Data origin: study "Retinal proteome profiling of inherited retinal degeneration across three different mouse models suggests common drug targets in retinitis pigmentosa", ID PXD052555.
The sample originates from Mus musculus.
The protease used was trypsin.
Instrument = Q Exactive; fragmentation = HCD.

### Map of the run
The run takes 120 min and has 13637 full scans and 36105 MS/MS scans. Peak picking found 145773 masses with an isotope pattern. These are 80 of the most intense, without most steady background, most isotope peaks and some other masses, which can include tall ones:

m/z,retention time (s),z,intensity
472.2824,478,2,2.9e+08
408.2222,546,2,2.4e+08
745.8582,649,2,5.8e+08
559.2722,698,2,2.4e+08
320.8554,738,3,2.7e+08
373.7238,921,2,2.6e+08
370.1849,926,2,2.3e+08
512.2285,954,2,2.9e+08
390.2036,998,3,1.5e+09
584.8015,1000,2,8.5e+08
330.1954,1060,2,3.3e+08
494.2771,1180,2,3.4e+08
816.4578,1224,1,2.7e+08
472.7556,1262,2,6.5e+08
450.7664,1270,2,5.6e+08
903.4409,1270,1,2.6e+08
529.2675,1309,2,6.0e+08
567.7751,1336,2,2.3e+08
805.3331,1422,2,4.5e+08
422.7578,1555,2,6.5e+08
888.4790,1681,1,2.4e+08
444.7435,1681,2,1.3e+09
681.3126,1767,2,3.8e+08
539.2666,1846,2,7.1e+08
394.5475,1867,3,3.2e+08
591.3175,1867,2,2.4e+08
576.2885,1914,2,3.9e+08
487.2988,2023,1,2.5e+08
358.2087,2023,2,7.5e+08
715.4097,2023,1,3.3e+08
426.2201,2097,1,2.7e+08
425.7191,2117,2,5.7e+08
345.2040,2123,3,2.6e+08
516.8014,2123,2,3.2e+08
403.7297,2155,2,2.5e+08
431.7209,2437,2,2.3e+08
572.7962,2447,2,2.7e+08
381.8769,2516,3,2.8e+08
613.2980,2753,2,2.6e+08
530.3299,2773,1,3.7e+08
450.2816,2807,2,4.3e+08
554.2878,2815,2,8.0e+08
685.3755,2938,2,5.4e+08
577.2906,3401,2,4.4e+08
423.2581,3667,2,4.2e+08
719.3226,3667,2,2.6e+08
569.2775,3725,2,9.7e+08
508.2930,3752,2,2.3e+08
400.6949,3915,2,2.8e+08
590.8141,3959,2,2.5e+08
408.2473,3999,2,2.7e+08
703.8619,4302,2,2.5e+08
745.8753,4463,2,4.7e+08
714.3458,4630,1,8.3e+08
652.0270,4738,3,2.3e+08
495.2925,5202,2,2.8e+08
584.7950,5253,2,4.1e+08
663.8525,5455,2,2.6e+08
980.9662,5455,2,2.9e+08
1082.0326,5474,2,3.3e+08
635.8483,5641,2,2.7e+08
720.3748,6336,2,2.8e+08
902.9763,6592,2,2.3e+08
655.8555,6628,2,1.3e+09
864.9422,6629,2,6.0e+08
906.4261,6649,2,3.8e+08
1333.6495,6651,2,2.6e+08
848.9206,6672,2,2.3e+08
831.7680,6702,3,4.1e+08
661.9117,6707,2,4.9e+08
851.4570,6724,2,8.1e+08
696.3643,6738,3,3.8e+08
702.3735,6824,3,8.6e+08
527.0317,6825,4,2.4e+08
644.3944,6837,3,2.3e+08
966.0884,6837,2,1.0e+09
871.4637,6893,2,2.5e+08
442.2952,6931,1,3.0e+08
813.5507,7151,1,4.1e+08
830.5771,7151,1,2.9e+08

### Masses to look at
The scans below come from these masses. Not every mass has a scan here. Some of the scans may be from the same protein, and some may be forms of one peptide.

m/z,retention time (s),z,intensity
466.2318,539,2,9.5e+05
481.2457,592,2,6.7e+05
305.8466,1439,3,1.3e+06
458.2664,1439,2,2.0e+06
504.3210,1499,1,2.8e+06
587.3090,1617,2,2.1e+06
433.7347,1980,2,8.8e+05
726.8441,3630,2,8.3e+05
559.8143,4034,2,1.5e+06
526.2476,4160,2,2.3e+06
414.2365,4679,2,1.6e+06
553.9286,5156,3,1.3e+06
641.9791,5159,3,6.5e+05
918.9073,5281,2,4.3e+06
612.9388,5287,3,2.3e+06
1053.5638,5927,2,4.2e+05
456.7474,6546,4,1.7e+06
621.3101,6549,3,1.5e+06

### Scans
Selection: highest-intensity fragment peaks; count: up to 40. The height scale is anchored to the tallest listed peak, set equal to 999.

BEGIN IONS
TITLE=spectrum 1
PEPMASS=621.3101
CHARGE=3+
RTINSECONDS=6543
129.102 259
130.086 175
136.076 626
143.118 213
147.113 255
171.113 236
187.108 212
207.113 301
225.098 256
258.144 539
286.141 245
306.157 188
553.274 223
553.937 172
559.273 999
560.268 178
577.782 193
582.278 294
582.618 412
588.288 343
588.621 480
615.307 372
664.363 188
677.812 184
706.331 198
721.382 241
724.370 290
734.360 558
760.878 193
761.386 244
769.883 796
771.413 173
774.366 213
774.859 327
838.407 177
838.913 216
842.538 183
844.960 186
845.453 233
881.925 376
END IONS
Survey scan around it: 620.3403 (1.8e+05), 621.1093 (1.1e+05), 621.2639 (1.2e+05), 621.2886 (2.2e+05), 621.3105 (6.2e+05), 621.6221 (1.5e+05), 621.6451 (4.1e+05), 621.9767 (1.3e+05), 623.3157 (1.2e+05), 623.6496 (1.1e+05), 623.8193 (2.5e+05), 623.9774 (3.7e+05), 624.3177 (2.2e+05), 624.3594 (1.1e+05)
Peak labels: y1+ 147.113 | y11++ 577.782 | y13++ 677.812 | y14++ 734.360 | y15++ 769.883 | y16++ 838.407 | y16+++ 559.273 | y17++ 881.925 | y17+++ 588.288 | b2+ 187.108 | y1-H2O+ 129.102 | y1-NH3+ 130.086 | y15-H2O++ 760.878 | b3-H2O+ 306.157 | parent-H2O+++ 615.307 | y17+++ isotope 588.621 | y15-H2O++ isotope 761.386 | y16++ isotope 838.913
Top candidate: VSHALAEGLGVIAC(cam)IGEK with a calcium ion in place of two protons (+37.947 Da); the site is not settled
Estimated confidence: toss-up
Protein: Triosephosphate isomerase (Tpi1, P17751), if the peptide is right

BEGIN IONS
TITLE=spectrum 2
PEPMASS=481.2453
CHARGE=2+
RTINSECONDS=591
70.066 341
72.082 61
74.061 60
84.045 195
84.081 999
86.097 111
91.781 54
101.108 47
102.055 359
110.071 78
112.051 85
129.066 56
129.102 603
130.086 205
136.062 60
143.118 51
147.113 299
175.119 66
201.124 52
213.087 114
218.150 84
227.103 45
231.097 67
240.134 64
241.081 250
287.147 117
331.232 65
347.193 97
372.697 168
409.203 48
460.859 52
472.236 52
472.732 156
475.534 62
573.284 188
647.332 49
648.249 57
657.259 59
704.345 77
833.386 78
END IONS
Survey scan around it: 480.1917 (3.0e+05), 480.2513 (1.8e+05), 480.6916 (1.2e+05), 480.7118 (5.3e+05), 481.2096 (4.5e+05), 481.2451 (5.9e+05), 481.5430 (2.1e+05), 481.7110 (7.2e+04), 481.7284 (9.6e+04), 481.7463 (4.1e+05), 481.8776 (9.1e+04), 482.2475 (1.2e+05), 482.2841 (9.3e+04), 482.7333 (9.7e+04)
Peak labels: y1+ 147.113 | y2+ 218.150 | y3+ 331.232 | y6+ 704.345 | y7+ 833.386 | y1-H2O+ 129.102 | y1-NH3+ 130.086 | y2-NH3+ 201.124 | b2-H2O+ 240.134 | a1+ 101.108 | parent-H2O++ 472.236 | parent-NH3++ 472.732 | imm. E-H2O 84.045 | imm. K-NH3 84.081 | imm. L/I 86.097 | imm. E 102.055
Top candidate: KEEEDLAK
Estimated confidence: near certain
Protein: Signal transducing adapter molecule 1 (Stam, P70297)

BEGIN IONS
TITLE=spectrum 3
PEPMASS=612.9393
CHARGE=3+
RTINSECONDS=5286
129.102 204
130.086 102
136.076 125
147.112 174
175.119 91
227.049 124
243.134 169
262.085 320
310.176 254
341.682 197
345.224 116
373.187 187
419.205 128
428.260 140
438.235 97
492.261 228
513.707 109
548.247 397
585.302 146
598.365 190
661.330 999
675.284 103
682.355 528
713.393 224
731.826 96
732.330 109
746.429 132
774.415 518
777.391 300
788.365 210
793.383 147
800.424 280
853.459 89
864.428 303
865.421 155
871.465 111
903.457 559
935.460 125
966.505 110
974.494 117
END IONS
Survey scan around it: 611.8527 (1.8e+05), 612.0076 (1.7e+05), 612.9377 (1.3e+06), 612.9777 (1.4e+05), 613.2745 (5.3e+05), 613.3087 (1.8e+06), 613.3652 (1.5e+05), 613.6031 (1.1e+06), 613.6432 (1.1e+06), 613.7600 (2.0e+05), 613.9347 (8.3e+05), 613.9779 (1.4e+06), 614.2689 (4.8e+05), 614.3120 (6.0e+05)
Peak labels: y1+ 147.112 | y2+ 310.176 | y3+ 438.235 | y4+ 585.302 | y5+ 682.355 | y5++ 341.682 | y11++ 675.284 | y12++ 731.826 | y13++ 788.365 | b2+ 262.085 | y1-H2O+ 129.102 | y1-NH3+ 130.086 | y6-H2O+ 793.383 | int PFQ 373.187 | imm. Y 136.076 | y12++ isotope 732.330
Top candidate: TC(cam)LLNETGDEPFQYK with a sodium ion in place of a proton (+21.982 Da) (unlocalised)
Estimated confidence: very likely
Protein: Glutamine synthetase (Glul, P15105)

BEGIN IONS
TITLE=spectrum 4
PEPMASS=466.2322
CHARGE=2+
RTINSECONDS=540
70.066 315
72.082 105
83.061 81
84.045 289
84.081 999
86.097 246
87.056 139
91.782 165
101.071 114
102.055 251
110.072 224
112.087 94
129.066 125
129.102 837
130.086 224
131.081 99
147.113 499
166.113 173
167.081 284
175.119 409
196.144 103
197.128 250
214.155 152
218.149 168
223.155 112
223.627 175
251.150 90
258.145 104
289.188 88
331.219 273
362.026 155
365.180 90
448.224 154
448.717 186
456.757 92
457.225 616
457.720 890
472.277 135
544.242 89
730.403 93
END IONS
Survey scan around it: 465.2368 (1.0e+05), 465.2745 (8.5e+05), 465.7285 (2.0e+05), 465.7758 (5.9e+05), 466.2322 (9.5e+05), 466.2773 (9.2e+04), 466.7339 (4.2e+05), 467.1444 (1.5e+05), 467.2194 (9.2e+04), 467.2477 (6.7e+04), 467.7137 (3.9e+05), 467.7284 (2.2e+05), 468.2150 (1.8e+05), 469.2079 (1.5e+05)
Peak labels: -
Top candidate: none found

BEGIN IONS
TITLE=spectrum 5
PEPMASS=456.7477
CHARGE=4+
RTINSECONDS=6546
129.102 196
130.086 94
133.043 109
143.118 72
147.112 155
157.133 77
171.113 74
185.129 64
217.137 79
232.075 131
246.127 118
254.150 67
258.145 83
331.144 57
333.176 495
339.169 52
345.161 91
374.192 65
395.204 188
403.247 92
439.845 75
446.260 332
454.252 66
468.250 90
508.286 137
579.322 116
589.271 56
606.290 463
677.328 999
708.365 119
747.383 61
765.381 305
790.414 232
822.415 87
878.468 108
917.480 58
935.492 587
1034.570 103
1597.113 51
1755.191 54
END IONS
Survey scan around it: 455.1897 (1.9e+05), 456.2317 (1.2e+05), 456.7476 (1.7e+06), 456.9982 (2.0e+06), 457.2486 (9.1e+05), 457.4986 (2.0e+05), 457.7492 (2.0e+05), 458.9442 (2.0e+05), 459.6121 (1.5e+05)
Peak labels: y1+ 147.112 | y3+ 333.176 | y4+ 446.260 | y5+ 606.290 | y6+ 677.328 | y6++ 339.169 | y7+ 790.414 | b4+ 395.204 | b5+ 508.286 | b6+ 579.322 | b7+ 708.365 | b8+ 765.381 | b9+ 878.468 | b10+ 935.492 | b10++ 468.250 | b11+ 1034.570 | y1-H2O+ 129.102 | y1-NH3+ 130.086 | y2-H2O+ 258.145 | y5-NH3+ 589.271 | b8-H2O+ 747.383 | b8-H2O++ 374.192 | b10-H2O+ 917.480 | int GL-CO 143.118 | int AL-CO 157.133 | int GL 171.113 | int AL 185.129 | int AC(cam) 232.075 | int C(cam)IG 331.144 | int IAC(cam) 345.161 | imm. C(cam) 133.043
Top candidate: VSHALAEGLGVIAC(cam)IGEK
Estimated confidence: near certain
Protein: Triosephosphate isomerase (Tpi1, P17751)

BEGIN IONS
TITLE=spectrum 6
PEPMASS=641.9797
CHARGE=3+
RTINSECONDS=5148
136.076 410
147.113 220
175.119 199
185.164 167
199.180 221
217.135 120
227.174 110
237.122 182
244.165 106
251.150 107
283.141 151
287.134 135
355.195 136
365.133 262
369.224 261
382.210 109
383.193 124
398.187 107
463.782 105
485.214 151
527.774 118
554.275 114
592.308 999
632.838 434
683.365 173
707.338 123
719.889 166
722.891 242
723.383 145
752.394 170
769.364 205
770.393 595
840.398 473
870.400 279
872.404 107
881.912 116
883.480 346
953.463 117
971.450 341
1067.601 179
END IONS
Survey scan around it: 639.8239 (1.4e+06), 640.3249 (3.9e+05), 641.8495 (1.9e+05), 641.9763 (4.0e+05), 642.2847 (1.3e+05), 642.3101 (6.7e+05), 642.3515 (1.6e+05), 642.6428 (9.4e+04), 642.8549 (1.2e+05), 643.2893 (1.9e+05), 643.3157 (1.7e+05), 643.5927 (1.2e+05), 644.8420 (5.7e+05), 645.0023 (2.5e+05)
Peak labels: y1+ 147.113 | y5+ 592.308 | y6+ 707.338 | y7+ 870.400 | y8+ 971.450 | b4+ 485.214 | b7+ 769.364 | b8+ 840.398 | b10++ 527.774 | int PAN 283.141 | imm. Y 136.076
Top candidate: AFEHLGNALTYDPANYK
Estimated confidence: near certain
Protein: BBSome complex member BBS4 (Bbs4, Q8C1Z7)
Another precursor seems to contribute: QSALISWQPPR/2 at m/z 641.85, with y1+ 175.119 | b3+ 287.134 | y3+ 369.224 | y5+ 683.365 | y6+ 770.393 | y7+ 883.480 | y9+ 1067.601

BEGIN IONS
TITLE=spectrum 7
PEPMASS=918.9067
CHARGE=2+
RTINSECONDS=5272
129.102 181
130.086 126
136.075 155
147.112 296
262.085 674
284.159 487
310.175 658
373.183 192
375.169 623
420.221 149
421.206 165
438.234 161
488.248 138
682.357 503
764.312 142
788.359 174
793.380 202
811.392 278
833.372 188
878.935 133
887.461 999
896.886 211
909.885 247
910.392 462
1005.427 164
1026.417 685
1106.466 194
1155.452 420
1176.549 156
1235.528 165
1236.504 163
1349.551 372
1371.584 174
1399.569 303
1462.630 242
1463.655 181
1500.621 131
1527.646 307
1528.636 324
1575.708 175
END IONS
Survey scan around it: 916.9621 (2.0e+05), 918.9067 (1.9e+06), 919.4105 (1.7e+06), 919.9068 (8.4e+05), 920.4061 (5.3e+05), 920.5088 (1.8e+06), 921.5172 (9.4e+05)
Same neutral mass as scan 3, in a different charge state and at about the same time. Shared peaks include scan 3's b2+, y1+, y2+, y3+, y5+ and y13++.
Peak labels: y1+ 147.112 | y2+ 310.175 | y3+ 438.234 | y5+ 682.357 | y6+ 811.392 | y8+ 1005.427 | y9+ 1106.466 | y10+ 1235.528 | y11+ 1349.551 | y12+ 1462.630 | y13+ 1575.708 | y13++ 788.359 | b2+ 262.085 | b3+ 375.169 | b4+ 488.248 | b9+ 1026.417 | b10+ 1155.452 | b12+ 1399.569 | b13+ 1527.646 | y1-H2O+ 129.102 | y1-NH3+ 130.086 | y3-H2O+ 420.221 | y3-NH3+ 421.206 | y6-H2O+ 793.380 | a12+ 1371.584 | parent-H2O++ 909.885 | parent-NH3++ 910.392 | int PFQ 373.183 | imm. Y 136.075
Top candidate: TC(cam)LLNETGDEPFQYK with a sodium ion in place of a proton (+21.982 Da) (unlocalised)
Estimated confidence: very likely
Protein: Glutamine synthetase (Glul, P15105)

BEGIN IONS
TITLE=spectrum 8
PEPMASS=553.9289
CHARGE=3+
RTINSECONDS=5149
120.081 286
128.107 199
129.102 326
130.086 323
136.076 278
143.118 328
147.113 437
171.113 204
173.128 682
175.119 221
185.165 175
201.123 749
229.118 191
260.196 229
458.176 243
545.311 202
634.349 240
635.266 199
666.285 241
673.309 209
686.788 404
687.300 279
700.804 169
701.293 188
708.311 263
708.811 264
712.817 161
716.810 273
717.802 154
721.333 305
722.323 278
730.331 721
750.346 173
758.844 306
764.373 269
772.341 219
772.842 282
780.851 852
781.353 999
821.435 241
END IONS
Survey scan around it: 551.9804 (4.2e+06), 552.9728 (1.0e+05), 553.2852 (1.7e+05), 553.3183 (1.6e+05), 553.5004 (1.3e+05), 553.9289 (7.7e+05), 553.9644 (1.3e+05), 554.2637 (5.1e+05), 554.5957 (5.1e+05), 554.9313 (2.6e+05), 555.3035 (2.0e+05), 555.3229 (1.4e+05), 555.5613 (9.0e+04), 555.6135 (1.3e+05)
Peak labels: y1+ 147.113 | y2+ 260.196 | y5+ 545.311 | y13++ 673.309 | y14++ 730.331 | y15++ 780.851 | b2+ 201.123 | y1-H2O+ 129.102 | y1-NH3+ 130.086 | y14-H2O++ 721.333 | y15-NH3++ 772.341 | a2+ 173.128 | imm. F 120.081 | y15-NH3++ isotope 772.842 | y15++ isotope 781.353
Top candidate: VTNGAFTGEISPGMIK, carrying a calcium ion in place of two protons (+37.947 Da) at an undetermined site
Estimated confidence: toss-up
Protein: Triosephosphate isomerase (Tpi1, P17751), if the peptide is right

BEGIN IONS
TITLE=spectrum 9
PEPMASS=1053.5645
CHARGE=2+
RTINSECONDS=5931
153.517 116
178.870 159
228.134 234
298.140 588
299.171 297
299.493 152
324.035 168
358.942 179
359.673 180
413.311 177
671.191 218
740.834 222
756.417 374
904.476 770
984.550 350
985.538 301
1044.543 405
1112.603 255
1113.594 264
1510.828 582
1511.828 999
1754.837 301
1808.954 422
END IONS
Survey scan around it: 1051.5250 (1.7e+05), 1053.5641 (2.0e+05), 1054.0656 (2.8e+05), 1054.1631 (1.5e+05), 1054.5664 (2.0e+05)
Peak labels: y9+ 984.550 | y10+ 1112.603 | y14+ 1510.828 | y17++ 904.476 | b2+ 228.134 | b3+ 299.171 | parent-H2O++ 1044.543 | int PAE 298.140 | y14+ isotope 1511.828
Top candidate: QVAPAEPTSIQGPLTALQER
Estimated confidence: very likely
Protein: Arrestin-C (Arr3, Q9EQP6)

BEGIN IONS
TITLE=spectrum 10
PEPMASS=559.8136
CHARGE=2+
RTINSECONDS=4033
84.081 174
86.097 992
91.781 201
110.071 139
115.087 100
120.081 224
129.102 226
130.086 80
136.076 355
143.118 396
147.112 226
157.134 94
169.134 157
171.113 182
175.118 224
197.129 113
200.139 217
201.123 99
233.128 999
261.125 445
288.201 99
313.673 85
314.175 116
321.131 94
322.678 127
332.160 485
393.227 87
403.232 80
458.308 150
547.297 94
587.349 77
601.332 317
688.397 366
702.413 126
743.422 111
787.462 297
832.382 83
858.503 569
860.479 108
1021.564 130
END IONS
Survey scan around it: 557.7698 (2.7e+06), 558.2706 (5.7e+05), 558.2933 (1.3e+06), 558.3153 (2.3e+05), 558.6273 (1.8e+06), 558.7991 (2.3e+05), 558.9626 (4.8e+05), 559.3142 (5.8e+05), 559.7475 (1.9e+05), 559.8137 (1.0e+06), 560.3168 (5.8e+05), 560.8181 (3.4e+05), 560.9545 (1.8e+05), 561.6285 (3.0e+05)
Peak labels: y1+ 175.118 | y4+ 458.308 | y5+ 587.349 | y6+ 688.397 | y7+ 787.462 | y8+ 858.503 | y9+ 1021.564 | b2+ 261.125 | b3+ 332.160 | a2+ 233.128 | int AV-CO 143.118 | int AV 171.113 | int VT 201.123 | imm. L/I 86.097 | imm. Y 136.076
Top candidate: PYAVTEAIVR
Estimated confidence: near certain
Protein: Glutamine synthetase (Glul, P15105)

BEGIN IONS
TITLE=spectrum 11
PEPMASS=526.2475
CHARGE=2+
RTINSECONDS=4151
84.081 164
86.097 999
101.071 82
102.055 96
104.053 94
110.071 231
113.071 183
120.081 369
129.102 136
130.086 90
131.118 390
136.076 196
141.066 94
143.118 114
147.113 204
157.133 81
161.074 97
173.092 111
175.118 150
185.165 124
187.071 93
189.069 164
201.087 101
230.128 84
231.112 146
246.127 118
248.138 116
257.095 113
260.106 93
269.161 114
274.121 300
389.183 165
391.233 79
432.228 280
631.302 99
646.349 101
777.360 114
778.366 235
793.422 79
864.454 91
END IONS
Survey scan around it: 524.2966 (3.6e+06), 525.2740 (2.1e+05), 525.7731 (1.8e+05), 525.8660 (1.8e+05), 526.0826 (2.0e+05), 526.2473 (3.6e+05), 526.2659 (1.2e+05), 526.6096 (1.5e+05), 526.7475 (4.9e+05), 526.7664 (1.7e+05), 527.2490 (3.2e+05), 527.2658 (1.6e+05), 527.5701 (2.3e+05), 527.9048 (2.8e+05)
Peak labels: y2+ 269.161 | y6+ 631.302 | y7+ 778.366 | b2+ 274.121 | a2+ 246.127 | imm. L/I 86.097 | imm. H 110.071 | imm. F 120.081
Top candidate: LC(cam)FSTSSHL
Estimated confidence: very likely
Protein: Heterogeneous nuclear ribonucleoprotein L-like (Hnrnpll, Q921F4)

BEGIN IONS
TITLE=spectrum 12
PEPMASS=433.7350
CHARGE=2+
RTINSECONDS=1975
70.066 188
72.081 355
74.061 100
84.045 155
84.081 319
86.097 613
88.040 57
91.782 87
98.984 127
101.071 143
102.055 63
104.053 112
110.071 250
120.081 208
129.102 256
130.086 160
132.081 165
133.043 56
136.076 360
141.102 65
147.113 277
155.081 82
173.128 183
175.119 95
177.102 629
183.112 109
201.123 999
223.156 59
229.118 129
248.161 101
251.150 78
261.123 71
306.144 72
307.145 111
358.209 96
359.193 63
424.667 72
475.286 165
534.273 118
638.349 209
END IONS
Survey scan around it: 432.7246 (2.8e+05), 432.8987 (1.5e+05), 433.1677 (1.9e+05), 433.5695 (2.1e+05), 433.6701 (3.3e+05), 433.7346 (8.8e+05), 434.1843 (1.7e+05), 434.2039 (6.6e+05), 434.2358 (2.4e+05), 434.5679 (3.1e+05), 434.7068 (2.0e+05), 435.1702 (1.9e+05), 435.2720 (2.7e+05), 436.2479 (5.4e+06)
Peak labels: y1+ 147.113 | y2+ 248.161 | y4+ 475.286 | y5+ 638.349 | b2+ 229.118 | y1-H2O+ 129.102 | y1-NH3+ 130.086 | y3-H2O+ 358.209 | y3-NH3+ 359.193 | a1+ 88.040 | a2+ 201.123 | imm. V 72.081 | imm. T 74.061 | imm. Q-NH3 84.045 | imm. K-NH3 84.081 | imm. L/I 86.097 | imm. Q 101.071 | imm. Y 136.076
Top candidate: DLYVQTK
Estimated confidence: very likely
Protein: Arrestin-C (Arr3, Q9EQP6)

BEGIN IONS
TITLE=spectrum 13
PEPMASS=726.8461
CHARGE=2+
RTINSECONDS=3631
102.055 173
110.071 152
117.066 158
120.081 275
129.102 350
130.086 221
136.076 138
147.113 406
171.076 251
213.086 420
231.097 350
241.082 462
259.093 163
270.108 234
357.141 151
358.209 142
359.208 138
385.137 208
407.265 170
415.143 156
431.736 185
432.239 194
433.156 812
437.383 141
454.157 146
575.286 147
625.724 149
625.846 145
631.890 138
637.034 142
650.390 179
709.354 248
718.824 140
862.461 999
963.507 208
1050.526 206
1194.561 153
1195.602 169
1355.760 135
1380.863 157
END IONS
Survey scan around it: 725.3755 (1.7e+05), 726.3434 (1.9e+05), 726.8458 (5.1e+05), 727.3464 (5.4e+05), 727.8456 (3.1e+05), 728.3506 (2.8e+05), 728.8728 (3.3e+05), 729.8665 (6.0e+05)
Peak labels: y1+ 147.113 | y3+ 407.265 | y6+ 650.390 | y8+ 862.461 | y8++ 431.736 | y9+ 963.507 | y10+ 1050.526 | b2+ 259.093 | y1-H2O+ 129.102 | y1-NH3+ 130.086 | b2-H2O+ 241.082 | b4-H2O+ 385.137 | a1+ 102.055 | a2+ 231.097 | int PD 213.086 | int PDG 270.108 | int PDGS 357.141 | imm. F 120.081 | y8++ isotope 432.239
Top candidate: EEGSSTPDGSVFIK
Estimated confidence: near certain
Protein: Tetratricopeptide repeat protein 33 (Ttc33, Q9D6K7)

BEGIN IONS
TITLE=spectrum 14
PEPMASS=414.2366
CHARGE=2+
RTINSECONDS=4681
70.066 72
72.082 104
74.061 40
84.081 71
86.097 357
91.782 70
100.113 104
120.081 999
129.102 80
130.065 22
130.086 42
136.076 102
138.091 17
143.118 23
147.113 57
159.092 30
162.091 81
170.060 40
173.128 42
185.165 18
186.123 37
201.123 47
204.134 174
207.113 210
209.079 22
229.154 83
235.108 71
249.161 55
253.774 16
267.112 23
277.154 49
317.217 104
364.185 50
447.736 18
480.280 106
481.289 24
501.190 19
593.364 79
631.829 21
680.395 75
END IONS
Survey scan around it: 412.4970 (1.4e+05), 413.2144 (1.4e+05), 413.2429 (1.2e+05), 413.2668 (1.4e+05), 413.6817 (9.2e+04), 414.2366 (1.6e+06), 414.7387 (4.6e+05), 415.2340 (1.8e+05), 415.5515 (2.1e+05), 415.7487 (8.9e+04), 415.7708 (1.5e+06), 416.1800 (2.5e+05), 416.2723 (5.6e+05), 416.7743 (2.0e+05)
Peak labels: y1+ 147.113 | y2+ 204.134 | y3+ 317.217 | y4+ 480.280 | y5+ 593.364 | y6+ 680.395 | b2+ 235.108 | y1-H2O+ 129.102 | y1-NH3+ 130.086 | y2-H2O+ 186.123 | a2+ 207.113 | int SI-CO 173.128 | int SI 201.123 | int IY-CO 249.161 | int IY 277.154 | int SIY 364.185 | imm. K-NH3 84.081 | imm. L/I 86.097 | imm. F 120.081 | imm. Y 136.076
Top candidate: FSIYLGK
Estimated confidence: near certain
Protein: Arrestin-C (Arr3, Q9EQP6)

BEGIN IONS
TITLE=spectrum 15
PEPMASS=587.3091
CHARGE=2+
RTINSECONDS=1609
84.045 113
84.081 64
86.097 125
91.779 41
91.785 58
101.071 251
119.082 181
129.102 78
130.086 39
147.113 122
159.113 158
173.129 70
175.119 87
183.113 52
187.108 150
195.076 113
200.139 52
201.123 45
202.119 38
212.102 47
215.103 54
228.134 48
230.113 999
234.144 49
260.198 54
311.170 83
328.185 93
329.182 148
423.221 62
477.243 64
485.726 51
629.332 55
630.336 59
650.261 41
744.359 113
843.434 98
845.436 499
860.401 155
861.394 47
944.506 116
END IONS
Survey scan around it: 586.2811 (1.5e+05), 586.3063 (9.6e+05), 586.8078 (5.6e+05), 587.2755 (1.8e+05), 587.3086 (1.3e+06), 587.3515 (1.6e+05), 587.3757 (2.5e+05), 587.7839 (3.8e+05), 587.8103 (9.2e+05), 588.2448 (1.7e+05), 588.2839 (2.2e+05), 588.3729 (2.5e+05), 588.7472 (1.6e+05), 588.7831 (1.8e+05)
Peak labels: y1+ 147.113 | y8+ 845.436 | y8++ 423.221 | y9+ 944.506 | b2+ 230.113 | b3+ 329.182 | y1-H2O+ 129.102 | y1-NH3+ 130.086 | b2-H2O+ 212.102 | b3-H2O+ 311.170 | a2+ 202.119 | int SV-CO 159.113 | int SV 187.108 | int QV-CO 200.139 | int QV 228.134 | imm. E-H2O 84.045 | imm. K-NH3 84.081 | imm. Q 101.071
Top candidate: TQVPASVESQK
Estimated confidence: likely
Protein: BBSome complex member BBS4 (Bbs4, Q8C1Z7), if the peptide is right

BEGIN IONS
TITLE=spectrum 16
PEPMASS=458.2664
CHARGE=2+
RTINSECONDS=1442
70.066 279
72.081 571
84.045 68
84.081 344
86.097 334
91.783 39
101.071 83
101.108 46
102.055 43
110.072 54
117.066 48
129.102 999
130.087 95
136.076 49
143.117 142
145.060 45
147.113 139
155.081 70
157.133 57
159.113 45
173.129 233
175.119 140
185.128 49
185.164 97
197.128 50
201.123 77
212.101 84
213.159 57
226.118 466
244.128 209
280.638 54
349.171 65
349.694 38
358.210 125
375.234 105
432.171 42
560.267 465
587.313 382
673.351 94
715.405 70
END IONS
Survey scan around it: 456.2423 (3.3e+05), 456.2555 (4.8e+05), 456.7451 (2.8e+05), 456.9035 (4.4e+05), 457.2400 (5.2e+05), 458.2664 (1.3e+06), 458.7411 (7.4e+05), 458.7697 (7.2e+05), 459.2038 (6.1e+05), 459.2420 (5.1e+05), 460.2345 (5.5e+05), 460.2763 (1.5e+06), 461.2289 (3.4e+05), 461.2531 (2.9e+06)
Peak labels: y1+ 175.119 | y3+ 375.234 | y5+ 587.313 | y6+ 715.405 | y6++ 358.210 | b2+ 201.123 | y6-NH3++ 349.694 | a2+ 173.129 | imm. P 70.066 | imm. K-NH3 84.081 | imm. L/I 86.097 | imm. K 101.108
Top candidate: SLKPDSIR
Estimated confidence: very likely
Protein: Aflatoxin B1 aldehyde reductase member 2 (Akr7a2, Q8CG76)
Another precursor seems to contribute: GSVLPNSDK/2 at m/z 458.74, with b2+ 145.060 | y1+ 147.113 | b3+ 244.128 | y3+ 349.171 | y5+ 560.267 | y6+ 673.351

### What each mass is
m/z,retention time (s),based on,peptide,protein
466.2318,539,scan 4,unlabelled,-
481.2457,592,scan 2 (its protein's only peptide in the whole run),KEEEDLAK,Stam (rests on one peptide)
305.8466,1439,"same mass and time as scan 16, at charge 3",SLKPDSIR,Akr7a2
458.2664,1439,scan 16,SLKPDSIR,Akr7a2
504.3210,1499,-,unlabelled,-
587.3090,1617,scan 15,TQVPASVESQK (uncertain),"Bbs4, if the peptide is right"
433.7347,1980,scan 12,DLYVQTK,Arr3
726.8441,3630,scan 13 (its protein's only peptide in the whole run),EEGSSTPDGSVFIK,Ttc33 (rests on one peptide)
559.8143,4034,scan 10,PYAVTEAIVR,Glul
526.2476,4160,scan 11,LC(cam)FSTSSHL,Hnrnpll
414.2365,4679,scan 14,FSIYLGK,Arr3
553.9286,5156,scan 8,"VTNGAFTGEISPGMIK, carrying a calcium ion in place of two protons (+37.947 Da) at an undetermined site (only a guess)","Tpi1, if the peptide is right"
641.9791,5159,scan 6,AFEHLGNALTYDPANYK,Bbs4
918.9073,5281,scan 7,"TC(cam)LLNETGDEPFQYK and a sodium ion in place of a proton (+21.982 Da), position not fixed by the fragments",Glul
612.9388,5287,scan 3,"TC(cam)LLNETGDEPFQYK, carrying a sodium ion in place of a proton (+21.982 Da) at an undetermined site",Glul
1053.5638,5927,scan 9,QVAPAEPTSIQGPLTALQER,Arr3
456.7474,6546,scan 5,VSHALAEGLGVIAC(cam)IGEK,Tpi1
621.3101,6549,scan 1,VSHALAEGLGVIAC(cam)IGEK with a calcium ion in place of two protons (+37.947 Da) (unlocalised) (only a guess),"Tpi1, if the peptide is right"

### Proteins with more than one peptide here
- Scans 3, 7 and 10: 2 peptides of Glutamine synthetase (Glul, P15105). These scans cover residues 348-372 of its 373 residues.
- Scans 9, 12 and 14: 3 peptides of Arrestin-C (Arr3, Q9EQP6). These scans cover residues 14-20 and 74-100 of its 381 residues.